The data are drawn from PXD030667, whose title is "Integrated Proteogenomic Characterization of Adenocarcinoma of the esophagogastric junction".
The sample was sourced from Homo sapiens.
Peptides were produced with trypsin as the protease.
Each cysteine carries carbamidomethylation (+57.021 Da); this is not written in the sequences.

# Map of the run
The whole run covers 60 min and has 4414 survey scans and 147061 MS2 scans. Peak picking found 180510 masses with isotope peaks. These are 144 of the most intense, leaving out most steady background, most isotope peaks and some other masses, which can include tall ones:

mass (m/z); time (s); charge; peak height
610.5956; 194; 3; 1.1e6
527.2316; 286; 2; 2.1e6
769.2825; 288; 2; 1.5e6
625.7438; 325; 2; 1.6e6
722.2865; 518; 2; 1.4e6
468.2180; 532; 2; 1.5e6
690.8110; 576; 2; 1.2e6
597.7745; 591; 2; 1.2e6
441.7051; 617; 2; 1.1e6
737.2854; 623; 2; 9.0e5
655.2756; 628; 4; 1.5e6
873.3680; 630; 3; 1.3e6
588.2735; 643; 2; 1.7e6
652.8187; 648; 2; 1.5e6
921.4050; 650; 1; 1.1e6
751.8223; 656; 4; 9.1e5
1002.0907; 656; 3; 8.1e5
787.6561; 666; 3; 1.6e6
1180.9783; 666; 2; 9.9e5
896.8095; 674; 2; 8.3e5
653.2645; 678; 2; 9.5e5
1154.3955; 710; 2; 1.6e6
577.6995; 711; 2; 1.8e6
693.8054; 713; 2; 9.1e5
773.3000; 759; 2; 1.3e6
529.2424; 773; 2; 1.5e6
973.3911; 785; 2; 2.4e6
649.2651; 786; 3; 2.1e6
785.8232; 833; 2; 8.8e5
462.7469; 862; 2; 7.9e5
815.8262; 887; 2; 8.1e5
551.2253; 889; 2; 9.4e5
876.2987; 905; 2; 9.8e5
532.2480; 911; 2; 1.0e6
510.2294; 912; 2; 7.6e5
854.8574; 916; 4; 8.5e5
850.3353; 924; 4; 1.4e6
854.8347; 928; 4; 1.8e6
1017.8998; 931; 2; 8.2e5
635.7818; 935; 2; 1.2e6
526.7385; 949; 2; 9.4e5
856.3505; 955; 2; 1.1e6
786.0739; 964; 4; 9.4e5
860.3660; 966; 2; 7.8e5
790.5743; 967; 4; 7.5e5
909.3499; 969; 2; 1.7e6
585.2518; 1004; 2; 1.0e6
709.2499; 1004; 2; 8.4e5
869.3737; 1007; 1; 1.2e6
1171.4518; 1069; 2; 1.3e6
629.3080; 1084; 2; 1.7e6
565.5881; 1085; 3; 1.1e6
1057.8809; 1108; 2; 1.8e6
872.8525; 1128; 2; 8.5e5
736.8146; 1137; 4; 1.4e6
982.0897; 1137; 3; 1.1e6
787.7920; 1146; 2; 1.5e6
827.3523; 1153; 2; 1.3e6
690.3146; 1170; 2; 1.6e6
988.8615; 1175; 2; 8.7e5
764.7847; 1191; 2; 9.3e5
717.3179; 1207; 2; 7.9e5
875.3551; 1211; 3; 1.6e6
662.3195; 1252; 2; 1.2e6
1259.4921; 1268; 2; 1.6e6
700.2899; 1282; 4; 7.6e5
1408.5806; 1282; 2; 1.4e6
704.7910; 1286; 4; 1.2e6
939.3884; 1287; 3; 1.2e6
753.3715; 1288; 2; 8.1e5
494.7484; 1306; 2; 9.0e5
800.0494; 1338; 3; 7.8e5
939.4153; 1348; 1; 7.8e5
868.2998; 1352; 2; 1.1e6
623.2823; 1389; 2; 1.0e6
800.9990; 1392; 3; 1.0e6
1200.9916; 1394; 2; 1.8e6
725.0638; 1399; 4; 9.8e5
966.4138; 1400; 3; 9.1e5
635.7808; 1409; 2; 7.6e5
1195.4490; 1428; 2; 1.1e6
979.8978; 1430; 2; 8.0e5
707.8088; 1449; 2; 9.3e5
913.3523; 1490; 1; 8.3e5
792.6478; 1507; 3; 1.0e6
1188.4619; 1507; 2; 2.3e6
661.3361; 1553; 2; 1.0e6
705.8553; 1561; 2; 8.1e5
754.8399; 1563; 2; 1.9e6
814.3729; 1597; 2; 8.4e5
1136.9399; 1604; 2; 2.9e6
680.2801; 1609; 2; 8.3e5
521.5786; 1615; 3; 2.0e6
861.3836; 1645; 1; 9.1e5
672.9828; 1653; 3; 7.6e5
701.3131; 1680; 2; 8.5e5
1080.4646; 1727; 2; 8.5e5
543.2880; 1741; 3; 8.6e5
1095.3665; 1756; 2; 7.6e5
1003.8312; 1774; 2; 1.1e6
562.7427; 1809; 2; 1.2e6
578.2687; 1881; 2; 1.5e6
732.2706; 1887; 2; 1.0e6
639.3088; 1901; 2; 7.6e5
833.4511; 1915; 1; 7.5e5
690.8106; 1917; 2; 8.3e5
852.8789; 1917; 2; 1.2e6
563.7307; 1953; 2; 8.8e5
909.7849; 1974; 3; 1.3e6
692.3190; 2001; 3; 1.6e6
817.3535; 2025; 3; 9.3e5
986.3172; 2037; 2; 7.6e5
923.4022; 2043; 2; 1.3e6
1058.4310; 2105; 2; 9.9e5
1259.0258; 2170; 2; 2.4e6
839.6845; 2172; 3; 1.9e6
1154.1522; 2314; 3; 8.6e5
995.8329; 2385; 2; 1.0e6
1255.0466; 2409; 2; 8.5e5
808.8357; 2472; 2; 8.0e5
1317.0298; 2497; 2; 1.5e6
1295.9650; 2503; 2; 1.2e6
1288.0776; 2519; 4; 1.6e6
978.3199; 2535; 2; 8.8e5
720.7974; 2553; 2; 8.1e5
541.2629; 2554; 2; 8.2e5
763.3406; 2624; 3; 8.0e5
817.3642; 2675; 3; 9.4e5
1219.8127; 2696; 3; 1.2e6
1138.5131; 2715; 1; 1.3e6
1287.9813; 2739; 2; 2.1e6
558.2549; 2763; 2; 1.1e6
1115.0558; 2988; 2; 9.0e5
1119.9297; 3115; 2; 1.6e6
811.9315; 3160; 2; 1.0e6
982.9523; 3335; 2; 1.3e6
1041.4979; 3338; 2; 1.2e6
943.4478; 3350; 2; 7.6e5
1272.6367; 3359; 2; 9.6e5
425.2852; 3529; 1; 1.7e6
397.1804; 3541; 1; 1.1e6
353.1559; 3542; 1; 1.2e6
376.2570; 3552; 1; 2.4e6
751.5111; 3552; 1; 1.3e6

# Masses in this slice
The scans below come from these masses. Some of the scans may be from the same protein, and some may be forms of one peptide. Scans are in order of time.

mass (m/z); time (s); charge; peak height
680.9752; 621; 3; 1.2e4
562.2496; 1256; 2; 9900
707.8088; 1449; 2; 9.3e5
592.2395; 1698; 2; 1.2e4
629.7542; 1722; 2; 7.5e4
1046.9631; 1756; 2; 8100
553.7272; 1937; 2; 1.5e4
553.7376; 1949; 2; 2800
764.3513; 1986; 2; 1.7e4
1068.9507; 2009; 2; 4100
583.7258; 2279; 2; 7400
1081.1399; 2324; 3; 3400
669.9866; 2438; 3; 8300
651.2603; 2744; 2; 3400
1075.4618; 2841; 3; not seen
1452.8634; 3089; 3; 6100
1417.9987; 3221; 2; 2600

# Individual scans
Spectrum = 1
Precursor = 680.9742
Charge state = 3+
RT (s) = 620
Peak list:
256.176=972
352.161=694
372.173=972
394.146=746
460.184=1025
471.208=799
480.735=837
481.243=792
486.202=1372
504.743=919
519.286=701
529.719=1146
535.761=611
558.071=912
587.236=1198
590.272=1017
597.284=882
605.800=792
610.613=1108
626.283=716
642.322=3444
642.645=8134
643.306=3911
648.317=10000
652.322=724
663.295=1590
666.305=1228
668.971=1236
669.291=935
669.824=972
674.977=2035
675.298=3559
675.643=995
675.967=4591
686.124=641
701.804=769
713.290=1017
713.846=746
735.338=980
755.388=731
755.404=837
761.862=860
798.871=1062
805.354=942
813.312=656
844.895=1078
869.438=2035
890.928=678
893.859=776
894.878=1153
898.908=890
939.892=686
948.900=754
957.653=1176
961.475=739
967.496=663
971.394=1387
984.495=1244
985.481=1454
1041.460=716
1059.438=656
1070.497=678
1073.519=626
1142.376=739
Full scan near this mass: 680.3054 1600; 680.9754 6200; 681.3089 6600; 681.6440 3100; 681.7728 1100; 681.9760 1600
Top hit: VRPSSDLNNSTGQS(+79.97)PHHK
How sure: 85%
Alternatives: VRPSSDLNNST(+79.97)GQSPHHK (confidence 5%)
Fragment assignments, taking the likeliest candidate: 256.176 is b2, 372.173 is int. PHH, 480.735 is y9-H3PO4++, 486.202 is y8++, 529.719 is y9++, 535.761 is b10++, 605.800 is b12-H2O++, 642.322 is b6, 648.317 is precursor-H3PO4+++, 669.824 is b13-H2O++, 674.977 is precursor-H2O+++, 675.298 is precursor-NH3+++, 755.404 is b7, 761.862 is b15-H3PO4++, 869.438 is b8, 898.908 is b17-H3PO4++, 971.394 is y8, 1070.497 is b10

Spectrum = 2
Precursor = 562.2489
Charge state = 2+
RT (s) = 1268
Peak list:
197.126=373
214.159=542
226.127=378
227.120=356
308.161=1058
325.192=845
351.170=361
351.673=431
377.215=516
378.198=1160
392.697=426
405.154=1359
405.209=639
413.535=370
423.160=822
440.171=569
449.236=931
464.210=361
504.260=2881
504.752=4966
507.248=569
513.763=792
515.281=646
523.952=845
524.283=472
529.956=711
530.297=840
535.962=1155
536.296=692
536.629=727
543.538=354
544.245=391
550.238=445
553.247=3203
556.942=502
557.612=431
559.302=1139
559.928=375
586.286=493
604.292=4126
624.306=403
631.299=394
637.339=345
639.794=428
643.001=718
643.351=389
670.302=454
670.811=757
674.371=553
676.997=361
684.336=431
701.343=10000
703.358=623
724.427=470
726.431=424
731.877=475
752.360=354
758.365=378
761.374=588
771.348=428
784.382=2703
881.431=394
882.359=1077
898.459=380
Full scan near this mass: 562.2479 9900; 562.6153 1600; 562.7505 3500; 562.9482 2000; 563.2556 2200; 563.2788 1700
Top hit: QLT(+79.97)PPEGSSK
How sure: 99%
Alternatives: none
Fragment assignments: 214.159 is a2, 325.192 is b3-H3PO4, 351.170 is y7++, 378.198 is y4, 392.697 is y8-H3PO4++, 405.154 is b3-H2O, 423.160 is b3, 449.236 is y9-H3PO4++, 507.248 is y5, 553.247 is precursor-H2O++, 586.286 is y6-H2O, 604.292 is y6, 701.343 is y7, 784.382 is y8-H3PO4, 882.359 is y8

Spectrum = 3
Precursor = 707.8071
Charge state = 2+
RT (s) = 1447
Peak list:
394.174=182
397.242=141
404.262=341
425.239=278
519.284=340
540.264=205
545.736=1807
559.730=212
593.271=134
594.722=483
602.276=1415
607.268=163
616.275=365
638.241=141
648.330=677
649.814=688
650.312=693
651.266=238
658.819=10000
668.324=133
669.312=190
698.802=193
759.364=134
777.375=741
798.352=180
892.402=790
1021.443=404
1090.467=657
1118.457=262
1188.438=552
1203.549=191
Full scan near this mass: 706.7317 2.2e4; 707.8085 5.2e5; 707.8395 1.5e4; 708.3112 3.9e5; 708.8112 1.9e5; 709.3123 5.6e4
Top hit: LLS(+79.97)EDEEDTKR
How sure: 99%
Alternatives: none
Fragment assignments: 394.174 is b3, 404.262 is y3, 425.239 is b4-H3PO4, 519.284 is y4, 540.264 is b5-H3PO4, 545.736 is y9-H3PO4++, 594.722 is y9++, 602.276 is y10-H3PO4++, 638.241 is b5, 648.330 is y5, 651.266 is y10++, 658.819 is precursor-H3PO4++, 669.312 is b6-H3PO4, 698.802 is precursor-H2O++, 759.364 is y6-H2O, 777.375 is y6, 798.352 is b7-H3PO4, 892.402 is y7, 1021.443 is y8, 1090.467 is y9-H3PO4, 1188.438 is y9, 1203.549 is y10-H3PO4

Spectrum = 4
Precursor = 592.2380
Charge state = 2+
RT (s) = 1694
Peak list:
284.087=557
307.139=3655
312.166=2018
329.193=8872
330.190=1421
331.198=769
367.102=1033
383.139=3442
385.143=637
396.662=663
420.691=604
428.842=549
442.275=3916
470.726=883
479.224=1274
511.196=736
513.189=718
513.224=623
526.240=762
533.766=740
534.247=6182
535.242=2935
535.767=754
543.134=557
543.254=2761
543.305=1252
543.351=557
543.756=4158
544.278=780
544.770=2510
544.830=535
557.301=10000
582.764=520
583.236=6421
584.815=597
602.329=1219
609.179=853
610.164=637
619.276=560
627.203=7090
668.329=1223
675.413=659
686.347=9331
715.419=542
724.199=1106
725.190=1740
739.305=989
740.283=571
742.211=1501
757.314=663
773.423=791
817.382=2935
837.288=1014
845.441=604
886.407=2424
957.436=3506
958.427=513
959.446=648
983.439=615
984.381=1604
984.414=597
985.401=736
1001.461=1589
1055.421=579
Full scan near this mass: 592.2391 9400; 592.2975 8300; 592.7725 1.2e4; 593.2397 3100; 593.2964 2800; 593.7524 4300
Top hit: QAS(+79.97)MEDIPGR
How sure: 99%
Alternatives: none
Fragment assignments: 312.166 is y3-NH3, 329.193 is y3, 367.102 is b3, 442.275 is y4, 479.224 is y9-H3PO4++, 543.254 is precursor-H3PO4++, 557.301 is y5, 583.236 is precursor-H2O++, 609.179 is b5-H2O, 610.164 is b5-NH3, 668.329 is y6-H2O, 686.347 is y6, 724.199 is b6-H2O, 725.190 is b6-NH3, 742.211 is b6, 757.314 is b7-H3PO4, 817.382 is y7, 837.288 is b7-H2O, 886.407 is y8-H3PO4, 957.436 is y9-H3PO4, 984.381 is y8, 1055.421 is y9

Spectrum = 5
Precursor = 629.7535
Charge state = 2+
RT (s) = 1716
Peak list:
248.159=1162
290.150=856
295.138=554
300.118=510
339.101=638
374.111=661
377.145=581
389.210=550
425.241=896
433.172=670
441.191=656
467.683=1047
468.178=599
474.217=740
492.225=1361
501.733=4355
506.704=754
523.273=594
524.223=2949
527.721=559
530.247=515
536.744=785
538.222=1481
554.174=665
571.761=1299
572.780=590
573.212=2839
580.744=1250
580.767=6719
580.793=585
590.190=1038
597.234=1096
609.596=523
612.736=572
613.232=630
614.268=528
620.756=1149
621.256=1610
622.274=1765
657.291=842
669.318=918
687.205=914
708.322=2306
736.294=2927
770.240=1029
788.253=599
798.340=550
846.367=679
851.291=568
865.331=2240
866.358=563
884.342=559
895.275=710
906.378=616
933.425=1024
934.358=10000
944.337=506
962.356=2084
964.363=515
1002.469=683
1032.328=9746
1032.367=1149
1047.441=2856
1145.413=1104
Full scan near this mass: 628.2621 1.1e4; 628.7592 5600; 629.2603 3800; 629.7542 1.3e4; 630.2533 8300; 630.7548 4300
Compared with scan 3, this peptide measures about 156.11 Da lighter. Shifted by that mass: that scan's y3 to 248.159 (y2 here), y5 to 492.225 (y4 here), y6 to 621.256 (y5 here), y7 to 736.294 (y6 here), y8 to 865.331 (y7 here).
Top hit: LLS(+79.97)EDEEDTK
How sure: 99%
Alternatives: none
Fragment assignments: 248.159 is y2, 425.241 is b4-H3PO4, 433.172 is y7++, 467.683 is y8-H3PO4++, 474.217 is y4-H2O, 492.225 is y4, 524.223 is y9-H3PO4++, 573.212 is y9++, 580.767 is precursor-H3PO4++, 620.756 is precursor-H2O++, 621.256 is y5, 736.294 is y6, 798.340 is b7-H3PO4, 865.331 is y7, 934.358 is y8-H3PO4, 1032.328 is y8, 1047.441 is y9-H3PO4, 1145.413 is y9

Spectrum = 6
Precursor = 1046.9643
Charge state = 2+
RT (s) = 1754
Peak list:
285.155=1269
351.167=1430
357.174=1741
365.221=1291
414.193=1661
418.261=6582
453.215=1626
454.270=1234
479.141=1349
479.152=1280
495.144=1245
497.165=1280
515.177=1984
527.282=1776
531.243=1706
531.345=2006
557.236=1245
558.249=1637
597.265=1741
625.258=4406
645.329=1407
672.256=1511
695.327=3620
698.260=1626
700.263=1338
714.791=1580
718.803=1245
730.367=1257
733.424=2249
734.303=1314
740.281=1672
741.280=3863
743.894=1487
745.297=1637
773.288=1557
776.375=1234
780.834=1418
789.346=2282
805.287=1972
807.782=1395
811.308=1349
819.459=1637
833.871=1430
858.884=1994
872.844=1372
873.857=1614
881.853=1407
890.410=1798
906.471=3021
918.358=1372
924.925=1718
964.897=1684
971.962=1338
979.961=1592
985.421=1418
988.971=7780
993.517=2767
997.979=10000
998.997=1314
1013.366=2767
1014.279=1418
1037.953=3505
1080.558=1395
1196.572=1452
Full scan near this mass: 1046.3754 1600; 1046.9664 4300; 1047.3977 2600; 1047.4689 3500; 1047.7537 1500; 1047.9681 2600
Top hit: KSS(+79.97)ELDASDSSSSSNLSLAK
How sure: 65%
Alternatives: KS(+79.97)SELDASDSSSSSNLSLAK (confidence 30%)
Fragment assignments, taking the likeliest candidate: 285.155 is b3-H3PO4, 414.193 is b4-H3PO4, 418.261 is y4, 495.144 is b4-NH3, 527.282 is b5-H3PO4, 531.345 is y5, 625.258 is b5, 672.256 is b13-H2O++, 740.281 is b6, 773.288 is b15-NH3++, 789.346 is b16-H3PO4++, 811.308 is b7, 819.459 is y8, 872.844 is b17-H2O++, 881.853 is b17++, 890.410 is y18-H3PO4++, 906.471 is y9, 924.925 is b19-H3PO4++, 964.897 is b19-H2O++, 993.517 is y10, 997.979 is precursor-H3PO4++, 1013.366 is b9, 1037.953 is precursor-H2O++, 1080.558 is y11

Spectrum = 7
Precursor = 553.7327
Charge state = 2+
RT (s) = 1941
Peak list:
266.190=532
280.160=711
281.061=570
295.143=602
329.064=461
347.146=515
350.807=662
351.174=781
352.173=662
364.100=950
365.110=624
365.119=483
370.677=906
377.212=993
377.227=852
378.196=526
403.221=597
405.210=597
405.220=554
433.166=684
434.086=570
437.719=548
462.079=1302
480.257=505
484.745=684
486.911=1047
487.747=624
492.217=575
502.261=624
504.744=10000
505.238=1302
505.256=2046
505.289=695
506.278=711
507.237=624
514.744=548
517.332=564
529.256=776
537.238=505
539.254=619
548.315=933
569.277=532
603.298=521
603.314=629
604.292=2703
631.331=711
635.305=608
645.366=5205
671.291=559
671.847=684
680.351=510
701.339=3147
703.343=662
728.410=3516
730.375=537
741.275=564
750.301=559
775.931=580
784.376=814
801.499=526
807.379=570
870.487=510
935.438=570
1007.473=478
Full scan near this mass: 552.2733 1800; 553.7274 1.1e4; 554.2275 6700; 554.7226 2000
Against scan 2, the neutral mass is about 17.03 Da lighter. Shared peaks include that scan's y4, y5, y6, y7 and y7++.
Top hit: (-17.03)-QLT(+79.97)PPEGSSK
How sure: 99%
Alternatives: none
Fragment assignments: 351.174 is y7++, 378.196 is y4, 405.210 is b4-H3PO4, 433.166 is y8-NH3++, 502.261 is b5-H3PO4, 504.744 is precursor-H3PO4++, 507.237 is y5, 604.292 is y6, 701.339 is y7, 784.376 is y8-H3PO4

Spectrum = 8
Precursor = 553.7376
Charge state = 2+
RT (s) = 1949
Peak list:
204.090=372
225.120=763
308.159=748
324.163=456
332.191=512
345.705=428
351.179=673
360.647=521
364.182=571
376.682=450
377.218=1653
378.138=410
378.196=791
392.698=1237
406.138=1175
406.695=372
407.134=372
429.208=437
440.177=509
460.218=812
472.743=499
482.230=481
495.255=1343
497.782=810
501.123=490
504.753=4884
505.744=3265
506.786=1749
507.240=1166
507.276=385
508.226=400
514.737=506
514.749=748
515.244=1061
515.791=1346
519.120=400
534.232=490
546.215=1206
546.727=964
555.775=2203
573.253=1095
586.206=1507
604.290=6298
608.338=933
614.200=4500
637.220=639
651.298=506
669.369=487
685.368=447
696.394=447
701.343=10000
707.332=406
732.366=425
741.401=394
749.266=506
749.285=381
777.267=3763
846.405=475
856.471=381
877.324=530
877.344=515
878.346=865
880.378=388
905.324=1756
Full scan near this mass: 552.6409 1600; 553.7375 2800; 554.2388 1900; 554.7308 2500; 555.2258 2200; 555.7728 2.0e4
Same precursor as scan 7 and at about the same time. The peaks in common include scan 7's y4, y5, y6, y7 and y7++.
Top hit: (-17.03)-QLT(+79.97)PPEGSSK
How sure: 99%
Alternatives: none
Fragment assignments: 225.120 is b2, 308.159 is b3-H3PO4, 351.179 is y7++, 378.138 is a3, 378.196 is y4, 392.698 is y8-H3PO4++, 406.138 is b3, 504.753 is precursor-H3PO4++, 507.240 is y5, 604.290 is y6, 701.343 is y7

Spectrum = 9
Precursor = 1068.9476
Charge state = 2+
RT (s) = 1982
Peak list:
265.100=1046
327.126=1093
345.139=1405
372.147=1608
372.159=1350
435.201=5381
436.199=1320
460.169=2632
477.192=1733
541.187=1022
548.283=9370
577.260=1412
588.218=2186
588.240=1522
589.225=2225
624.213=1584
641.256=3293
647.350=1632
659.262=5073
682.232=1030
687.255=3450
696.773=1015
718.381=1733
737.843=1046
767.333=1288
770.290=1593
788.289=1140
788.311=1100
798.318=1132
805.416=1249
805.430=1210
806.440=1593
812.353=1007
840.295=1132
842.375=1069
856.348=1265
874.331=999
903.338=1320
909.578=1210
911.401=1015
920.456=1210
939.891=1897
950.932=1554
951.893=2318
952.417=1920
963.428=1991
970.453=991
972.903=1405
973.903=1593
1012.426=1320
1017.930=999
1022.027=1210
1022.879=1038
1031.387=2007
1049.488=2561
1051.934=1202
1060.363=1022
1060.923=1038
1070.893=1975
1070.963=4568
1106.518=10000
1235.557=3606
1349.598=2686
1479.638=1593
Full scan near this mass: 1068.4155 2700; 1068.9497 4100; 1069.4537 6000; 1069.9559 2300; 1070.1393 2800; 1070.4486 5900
Top hit: SEQDQAENEGEDSAVLMER
How sure: 99%
Alternatives: none
Fragment assignments: 327.126 is b3-H2O, 345.139 is b3, 372.147 is int. QDQ, 435.201 is y3, 460.169 is b4, 548.283 is y4, 588.218 is b5, 641.256 is b6-H2O, 647.350 is y5, 659.262 is b6, 718.381 is y6, 770.290 is b7-H2O, 788.311 is b7, 805.430 is y7, 920.456 is y8, 951.893 is y17-H2O++, 952.417 is y17-NH3++, 1031.387 is b9, 1049.488 is y9, 1106.518 is y10, 1235.557 is y11, 1349.598 is y12

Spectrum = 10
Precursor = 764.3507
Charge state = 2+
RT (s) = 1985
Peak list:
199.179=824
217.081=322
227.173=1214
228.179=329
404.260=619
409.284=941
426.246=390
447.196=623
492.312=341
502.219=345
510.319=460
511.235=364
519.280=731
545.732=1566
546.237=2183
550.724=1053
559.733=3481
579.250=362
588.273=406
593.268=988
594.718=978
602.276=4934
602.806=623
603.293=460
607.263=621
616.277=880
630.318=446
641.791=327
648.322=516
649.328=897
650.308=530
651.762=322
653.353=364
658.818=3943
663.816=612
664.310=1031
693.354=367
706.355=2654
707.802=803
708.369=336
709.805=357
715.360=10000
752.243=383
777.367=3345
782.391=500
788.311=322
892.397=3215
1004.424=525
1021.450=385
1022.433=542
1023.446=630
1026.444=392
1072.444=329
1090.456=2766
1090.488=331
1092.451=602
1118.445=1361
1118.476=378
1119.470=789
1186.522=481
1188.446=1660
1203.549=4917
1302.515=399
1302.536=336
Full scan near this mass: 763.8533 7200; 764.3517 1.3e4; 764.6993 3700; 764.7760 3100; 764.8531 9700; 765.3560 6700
Relative to scan 3, this peptide measures about 113.09 Da heavier. Shared peaks include scan 3's y3, y4, y5, y6, y7, y8, y9 and y9++. Moved by the same mass, divided by the ion's charge: that scan's y10++ to 707.802 (y11++ here).
Top hit: LLLS(+79.97)EDEEDTKR
How sure: 99%
Alternatives: none
Fragment assignments: 199.179 is a2, 217.081 is int. DT, 227.173 is b2, 404.260 is y3, 409.284 is b4-H3PO4, 502.219 is y8-H2O++, 519.280 is y4, 545.732 is y9-H3PO4++, 594.718 is y9++, 602.276 is y10-H3PO4++, 630.318 is y5-H2O, 648.322 is y5, 653.353 is b6-H3PO4, 658.818 is y11-H3PO4++, 707.802 is y11++, 715.360 is precursor-H3PO4++, 777.367 is y6, 782.391 is b7-H3PO4, 892.397 is y7, 1004.424 is y8-NH3, 1021.450 is y8, 1026.444 is b9-H3PO4, 1090.456 is y9-H3PO4, 1188.446 is y9, 1203.549 is y10-H3PO4

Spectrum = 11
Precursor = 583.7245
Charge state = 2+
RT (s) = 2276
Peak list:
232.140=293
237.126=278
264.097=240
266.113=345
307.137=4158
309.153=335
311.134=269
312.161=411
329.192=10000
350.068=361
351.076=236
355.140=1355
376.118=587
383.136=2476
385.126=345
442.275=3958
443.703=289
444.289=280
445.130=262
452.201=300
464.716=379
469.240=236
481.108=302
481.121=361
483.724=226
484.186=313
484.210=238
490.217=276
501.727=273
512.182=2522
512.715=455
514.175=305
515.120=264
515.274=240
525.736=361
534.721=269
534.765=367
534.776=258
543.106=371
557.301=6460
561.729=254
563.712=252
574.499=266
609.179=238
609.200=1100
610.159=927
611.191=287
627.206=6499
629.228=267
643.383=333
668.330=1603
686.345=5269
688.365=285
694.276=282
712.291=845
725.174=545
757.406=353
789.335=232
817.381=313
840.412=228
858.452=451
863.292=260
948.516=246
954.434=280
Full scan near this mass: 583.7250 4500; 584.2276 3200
Compared with scan 4, the neutral mass is about 17.03 Da lighter. The peaks in common include scan 4's y3, y4, y5, y6 and y7. Moved by the same mass: that scan's b6 to 725.174.
Top hit: (-17.03)-QAS(+79.97)MEDIPGR
How sure: 99%
Alternatives: none
Fragment assignments: 232.140 is y2, 312.161 is y3-NH3, 329.192 is y3, 376.118 is int. MED, 383.136 is b4-H3PO4, 442.275 is y4, 443.703 is y8-H3PO4++, 481.121 is b4, 484.186 is y8-NH3++, 512.182 is b5-H3PO4, 557.301 is y5, 610.159 is b5, 627.206 is b6-H3PO4, 668.330 is y6-H2O, 686.345 is y6, 725.174 is b6, 817.381 is y7

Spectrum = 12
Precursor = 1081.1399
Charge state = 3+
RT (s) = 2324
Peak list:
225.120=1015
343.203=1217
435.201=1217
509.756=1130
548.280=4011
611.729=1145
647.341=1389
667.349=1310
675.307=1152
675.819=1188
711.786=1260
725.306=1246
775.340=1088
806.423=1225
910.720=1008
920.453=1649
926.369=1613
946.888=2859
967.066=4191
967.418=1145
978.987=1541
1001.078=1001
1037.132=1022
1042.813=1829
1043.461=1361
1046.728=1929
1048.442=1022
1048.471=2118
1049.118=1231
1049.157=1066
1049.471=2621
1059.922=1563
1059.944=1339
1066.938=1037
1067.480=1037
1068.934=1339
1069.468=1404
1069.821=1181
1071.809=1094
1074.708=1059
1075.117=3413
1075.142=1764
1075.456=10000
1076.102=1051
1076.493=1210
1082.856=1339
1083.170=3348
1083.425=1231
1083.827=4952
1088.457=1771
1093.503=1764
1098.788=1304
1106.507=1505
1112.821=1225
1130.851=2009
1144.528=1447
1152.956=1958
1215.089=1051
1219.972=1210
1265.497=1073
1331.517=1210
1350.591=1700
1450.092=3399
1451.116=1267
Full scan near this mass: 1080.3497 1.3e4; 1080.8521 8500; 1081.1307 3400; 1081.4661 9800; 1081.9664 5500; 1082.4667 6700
Top hit: QLTPPEGSSKS(+79.97)EQDQAENEGEDSAVLMER
How sure: 30%
Alternatives: QLTPPEGS(+79.97)SKSEQDQAENEGEDSAVLMER (confidence 25%); QLTPPEGSS(+79.97)KSEQDQAENEGEDSAVLMER (confidence 20%); QLT(+79.97)PPEGSSKSEQDQAENEGEDSAVLMER (confidence 10%)
Fragment assignments, taking the likeliest candidate: 225.120 is b2-NH3, 343.203 is b3, 435.201 is y3, 548.280 is y4, 647.341 is y5, 675.307 is y12++, 725.306 is b13++, 775.340 is y14++, 920.453 is y8, 946.888 is b17++, 967.066 is y26+++, 1048.471 is precursor-H3PO4+++, 1049.471 is y9, 1059.922 is b19-NH3++, 1059.944 is y19-H3PO4++, 1075.142 is precursor-H2O+++, 1075.456 is precursor-NH3+++, 1088.457 is b20-NH3++, 1106.507 is y10, 1152.956 is b21-NH3++, 1450.092 is y26++

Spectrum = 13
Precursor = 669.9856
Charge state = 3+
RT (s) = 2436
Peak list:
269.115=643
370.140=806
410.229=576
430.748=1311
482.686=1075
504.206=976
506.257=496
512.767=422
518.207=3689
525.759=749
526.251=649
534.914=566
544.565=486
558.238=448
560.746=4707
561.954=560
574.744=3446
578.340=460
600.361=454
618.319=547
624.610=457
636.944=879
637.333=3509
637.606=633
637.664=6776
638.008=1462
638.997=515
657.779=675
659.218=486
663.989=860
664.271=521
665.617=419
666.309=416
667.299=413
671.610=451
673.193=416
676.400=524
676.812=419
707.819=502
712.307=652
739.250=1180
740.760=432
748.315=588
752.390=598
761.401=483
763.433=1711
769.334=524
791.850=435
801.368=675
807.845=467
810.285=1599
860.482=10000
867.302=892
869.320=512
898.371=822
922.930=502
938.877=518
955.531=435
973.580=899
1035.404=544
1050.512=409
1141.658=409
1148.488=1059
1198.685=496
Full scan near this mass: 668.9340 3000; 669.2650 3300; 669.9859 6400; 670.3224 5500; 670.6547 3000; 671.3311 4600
Top hit: RYS(+79.97)DHAGPAIPSVVAYPK
How sure: 98%
Alternatives: none
Fragment assignments: 430.748 is y8++, 482.686 is b8++, 518.207 is b9++, 525.759 is b10-H3PO4++, 574.744 is b10++, 637.333 is precursor-H3PO4+++, 637.664 is precursor-H3PO4+++ iso1, 657.779 is b12-H2O++, 663.989 is precursor-H2O+++, 676.400 is y6, 707.819 is b13-NH3++, 712.307 is b6-H3PO4, 739.250 is b5, 752.390 is b15-H3PO4++, 761.401 is y15++, 763.433 is y7, 769.334 is b7-H3PO4, 801.368 is b15++, 810.285 is b6, 860.482 is y8, 867.302 is b7, 922.930 is b17-NH3++, 973.580 is y9, 1035.404 is b9, 1050.512 is b10-H3PO4, 1141.658 is y11, 1148.488 is b10, 1198.685 is y12

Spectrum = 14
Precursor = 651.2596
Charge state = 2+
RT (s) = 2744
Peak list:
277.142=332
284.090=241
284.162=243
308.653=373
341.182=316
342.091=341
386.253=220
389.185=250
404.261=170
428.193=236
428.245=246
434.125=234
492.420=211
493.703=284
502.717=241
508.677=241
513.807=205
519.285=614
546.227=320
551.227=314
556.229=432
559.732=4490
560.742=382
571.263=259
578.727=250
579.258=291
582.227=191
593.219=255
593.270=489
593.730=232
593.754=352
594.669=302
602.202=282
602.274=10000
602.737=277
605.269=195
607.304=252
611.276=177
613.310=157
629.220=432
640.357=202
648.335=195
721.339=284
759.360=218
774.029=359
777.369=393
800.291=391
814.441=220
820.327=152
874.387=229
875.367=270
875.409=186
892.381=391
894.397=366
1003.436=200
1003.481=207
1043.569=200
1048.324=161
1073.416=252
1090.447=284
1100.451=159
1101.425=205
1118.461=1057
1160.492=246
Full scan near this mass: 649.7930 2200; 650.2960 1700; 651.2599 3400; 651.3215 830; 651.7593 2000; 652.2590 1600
Relative to scan 3, this peptide measures about 113.10 Da lighter. The peaks in common include that scan's y3, y4, y5, y6 and y7.
Top hit: LS(+79.97)EDEEDTKR
How sure: 99%
Alternatives: none
Fragment assignments: 386.253 is y3-H2O, 389.185 is y6++, 404.261 is y3, 502.717 is y8-NH3++, 519.285 is y4, 556.229 is b5-H3PO4, 602.274 is precursor-H3PO4++, 648.335 is y5, 759.360 is y6-H2O, 777.369 is y6, 800.291 is b7-H3PO4, 874.387 is y7-H2O, 875.367 is y7-NH3, 892.381 is y7, 1003.436 is y8-H2O, 1090.447 is y9-H3PO4

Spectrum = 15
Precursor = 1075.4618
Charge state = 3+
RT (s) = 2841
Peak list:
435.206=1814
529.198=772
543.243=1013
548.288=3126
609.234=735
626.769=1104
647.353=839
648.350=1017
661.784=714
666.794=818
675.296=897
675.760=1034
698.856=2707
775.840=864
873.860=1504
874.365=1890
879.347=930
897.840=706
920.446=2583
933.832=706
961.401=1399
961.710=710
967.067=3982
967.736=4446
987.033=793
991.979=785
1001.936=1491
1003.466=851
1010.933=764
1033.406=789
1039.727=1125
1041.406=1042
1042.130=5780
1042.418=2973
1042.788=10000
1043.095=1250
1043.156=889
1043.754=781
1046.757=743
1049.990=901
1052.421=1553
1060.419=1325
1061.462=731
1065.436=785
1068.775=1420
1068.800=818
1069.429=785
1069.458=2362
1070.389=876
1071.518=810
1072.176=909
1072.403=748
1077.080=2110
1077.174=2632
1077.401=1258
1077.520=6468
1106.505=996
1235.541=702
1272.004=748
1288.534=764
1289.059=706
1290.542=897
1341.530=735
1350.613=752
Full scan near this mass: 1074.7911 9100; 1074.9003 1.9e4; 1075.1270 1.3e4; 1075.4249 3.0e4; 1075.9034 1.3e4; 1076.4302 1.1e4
Top hit: (-17.03)-QLT(+79.97)PPEGSSKSEQDQAENEGEDSAVLMER
How sure: 35%
Alternatives: (-17.03)-QLTPPEGS(+79.97)SKSEQDQAENEGEDSAVLMER (confidence 20%); (-17.03)-QLTPPEGSS(+79.97)KSEQDQAENEGEDSAVLMER (confidence 20%); (-17.03)-QLTPPEGSSKS(+79.97)EQDQAENEGEDSAVLMER (confidence 10%)
Fragment assignments, taking the likeliest candidate: 435.206 is y3, 548.288 is y4, 647.353 is y5, 666.794 is y12-NH3++, 675.296 is y12++, 873.860 is b16++, 874.365 is b16++ iso1, 920.446 is y8, 1010.933 is b19-H3PO4++, 1042.788 is precursor-H3PO4+++, 1060.419 is y19-NH3++, 1069.458 is precursor-H2O+++, 1077.520 is b11-H3PO4, 1106.505 is y10, 1235.541 is y11

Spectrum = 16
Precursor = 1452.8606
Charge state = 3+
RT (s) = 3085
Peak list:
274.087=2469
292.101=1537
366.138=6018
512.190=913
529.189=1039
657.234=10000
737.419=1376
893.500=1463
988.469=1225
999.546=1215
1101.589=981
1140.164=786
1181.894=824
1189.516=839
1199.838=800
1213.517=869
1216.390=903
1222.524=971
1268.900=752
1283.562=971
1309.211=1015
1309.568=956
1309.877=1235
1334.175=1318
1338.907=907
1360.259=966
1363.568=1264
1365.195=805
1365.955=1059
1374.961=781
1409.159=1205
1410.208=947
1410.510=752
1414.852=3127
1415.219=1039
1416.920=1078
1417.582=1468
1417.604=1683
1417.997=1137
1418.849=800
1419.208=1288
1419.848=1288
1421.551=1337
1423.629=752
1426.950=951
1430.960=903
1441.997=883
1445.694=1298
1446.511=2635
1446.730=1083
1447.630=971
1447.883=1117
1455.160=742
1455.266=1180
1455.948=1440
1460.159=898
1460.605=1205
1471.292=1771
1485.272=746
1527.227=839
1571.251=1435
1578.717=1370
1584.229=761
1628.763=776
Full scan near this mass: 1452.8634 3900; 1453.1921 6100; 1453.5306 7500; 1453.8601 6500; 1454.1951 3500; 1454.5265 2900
Top hit: QNPEQS(+79.97)ADEDAEKNEEDS(+79.97)EGS(+79.97)SDEDEDEDGVSAATFLK
How sure: 20%
Alternatives: QNPEQS(+79.97)ADEDAEKNEEDS(+79.97)EGSS(+79.97)DEDEDEDGVSAATFLK (confidence 20%); QNPEQS(+79.97)ADEDAEKNEEDSEGS(+79.97)S(+79.97)DEDEDEDGVSAATFLK (confidence 10%); another sequence or form (confidence 50%)
Fragment assignments, taking the likeliest candidate: 737.419 is y7, 893.500 is y9, 1181.894 is b20++, 1417.997 is y25++

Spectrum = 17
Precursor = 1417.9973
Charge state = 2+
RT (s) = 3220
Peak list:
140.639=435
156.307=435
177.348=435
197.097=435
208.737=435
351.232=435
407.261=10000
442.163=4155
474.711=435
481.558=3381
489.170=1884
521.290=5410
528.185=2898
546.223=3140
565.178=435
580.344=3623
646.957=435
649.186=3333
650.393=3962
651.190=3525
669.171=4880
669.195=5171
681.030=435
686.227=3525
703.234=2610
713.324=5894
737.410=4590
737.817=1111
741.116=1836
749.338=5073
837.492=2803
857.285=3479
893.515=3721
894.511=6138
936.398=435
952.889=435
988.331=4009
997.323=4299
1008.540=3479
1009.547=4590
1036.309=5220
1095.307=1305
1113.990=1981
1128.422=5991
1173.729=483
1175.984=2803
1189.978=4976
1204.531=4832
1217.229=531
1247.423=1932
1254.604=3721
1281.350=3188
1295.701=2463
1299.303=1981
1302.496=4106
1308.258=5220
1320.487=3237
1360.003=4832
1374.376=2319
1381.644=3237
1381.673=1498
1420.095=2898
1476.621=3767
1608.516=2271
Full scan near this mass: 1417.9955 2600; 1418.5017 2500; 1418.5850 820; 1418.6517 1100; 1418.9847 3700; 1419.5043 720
Top hit: NEEDS(+79.97)EGSS(+79.97)DEDEDEDGVSAATFLK
How sure: 40%
Alternatives: NEEDS(+79.97)EGS(+79.97)SDEDEDEDGVSAATFLK (confidence 35%); NEEDSEGS(+79.97)S(+79.97)DEDEDEDGVSAATFLK (confidence 15%)
Fragment assignments, taking the likeliest candidate: 407.261 is y3, 650.393 is y6, 686.227 is b6-H3PO4, 737.410 is y7, 893.515 is y9, 1008.540 is y10, 1381.644 is y13

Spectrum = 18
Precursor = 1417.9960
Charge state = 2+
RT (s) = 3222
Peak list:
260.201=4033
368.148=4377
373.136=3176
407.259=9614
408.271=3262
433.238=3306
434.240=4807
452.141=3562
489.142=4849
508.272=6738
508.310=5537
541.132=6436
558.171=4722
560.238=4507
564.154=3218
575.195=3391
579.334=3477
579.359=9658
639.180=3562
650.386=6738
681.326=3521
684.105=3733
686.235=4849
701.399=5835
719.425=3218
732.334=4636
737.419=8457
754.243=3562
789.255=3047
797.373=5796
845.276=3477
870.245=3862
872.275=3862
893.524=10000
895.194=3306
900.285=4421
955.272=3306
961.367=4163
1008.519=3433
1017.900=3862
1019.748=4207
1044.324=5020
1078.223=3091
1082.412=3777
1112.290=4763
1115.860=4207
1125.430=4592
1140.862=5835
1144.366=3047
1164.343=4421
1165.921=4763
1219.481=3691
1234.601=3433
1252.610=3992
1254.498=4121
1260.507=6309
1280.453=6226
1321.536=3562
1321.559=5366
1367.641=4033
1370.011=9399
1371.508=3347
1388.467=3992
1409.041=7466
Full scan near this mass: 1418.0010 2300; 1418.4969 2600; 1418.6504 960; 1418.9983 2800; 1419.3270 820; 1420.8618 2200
Top hit: NEEDSEGS(+79.97)S(+79.97)DEDEDEDGVSAATFLK
How sure: 85%
Alternatives: NEEDS(+79.97)EGSS(+79.97)DEDEDEDGVSAATFLK (confidence 5%); NEEDS(+79.97)EGS(+79.97)SDEDEDEDGVSAATFLK (confidence 5%)
Fragment assignments, taking the likeliest candidate: 260.201 is y2, 373.136 is b3, 407.259 is y3, 508.310 is y4, 558.171 is b5-NH3, 575.195 is b5, 579.359 is y5, 650.386 is y6, 686.235 is b6-H2O, 737.419 is y7, 893.524 is y9, 1008.519 is y10, 1078.223 is b9-NH3, 1112.290 is b10-H3PO4, 1125.430 is y21-H3PO4++, 1165.921 is y21-NH3++, 1234.601 is y12-H2O, 1252.610 is y12

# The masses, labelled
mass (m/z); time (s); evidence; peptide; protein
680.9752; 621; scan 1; VRPSSDLNNSTGQS(+79.97)PHHK (site uncertain); MARK3
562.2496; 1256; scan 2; QLT(+79.97)PPEGSSK; EIF3CL (or a close relative)
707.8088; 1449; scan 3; LLS(+79.97)EDEEDTKR; EIF3CL (or a close relative)
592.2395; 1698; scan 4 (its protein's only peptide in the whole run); QAS(+79.97)MEDIPGR; LXN (rests on one peptide)
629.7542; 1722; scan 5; LLS(+79.97)EDEEDTK; EIF3CL (or a close relative)
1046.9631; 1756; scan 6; KSS(+79.97)ELDASDSSSSSNLSLAK (site uncertain); MARK3
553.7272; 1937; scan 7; (-17.03)-QLT(+79.97)PPEGSSK; EIF3CL (or a close relative)
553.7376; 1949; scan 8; (-17.03)-QLT(+79.97)PPEGSSK; EIF3CL (or a close relative)
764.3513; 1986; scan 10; LLLS(+79.97)EDEEDTKR; EIF3CL (or a close relative)
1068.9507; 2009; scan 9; SEQDQAENEGEDSAVLMER; EIF3CL (or a close relative)
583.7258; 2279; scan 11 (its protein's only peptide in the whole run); (-17.03)-QAS(+79.97)MEDIPGR; LXN (rests on one peptide)
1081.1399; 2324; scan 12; QLTPPEGSSKS(+79.97)EQDQAENEGEDSAVLMER (site uncertain); EIF3CL (or a close relative)
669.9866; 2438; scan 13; RYS(+79.97)DHAGPAIPSVVAYPK; MARK3
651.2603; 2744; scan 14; LS(+79.97)EDEEDTKR; EIF3CL (or a close relative)
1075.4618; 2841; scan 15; (-17.03)-QLT(+79.97)PPEGSSKSEQDQAENEGEDSAVLMER (site uncertain); EIF3CL (or a close relative)
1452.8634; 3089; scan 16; QNPEQS(+79.97)ADEDAEKNEEDS(+79.97)EGS(+79.97)SDEDEDEDGVSAATFLK (only a guess); EIF3CL (or a close relative), if the peptide is right
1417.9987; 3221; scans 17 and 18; NEEDSEGS(+79.97)S(+79.97)DEDEDEDGVSAATFLK (site uncertain); EIF3CL (or a close relative)

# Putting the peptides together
- Scans 1, 6 and 13: 3 peptides of MAP/microtubule affinity-regulating kinase 3 (MARK3, P27448). These scans cover residues 367-404 and 417-434 of its 753 residues.
- Scans 2, 3, 5, 7, 8, 9, 10, 12, 14, 15, 17 and 18: 8 peptides of Eukaryotic translation initiation factor 3 subunit C-like protein (EIF3CL, B5ME19). These scans cover residues 36-47, 174-198 and 523-551 of its 914 residues. Each could also come from a close relative. Scan 16 may belong here too.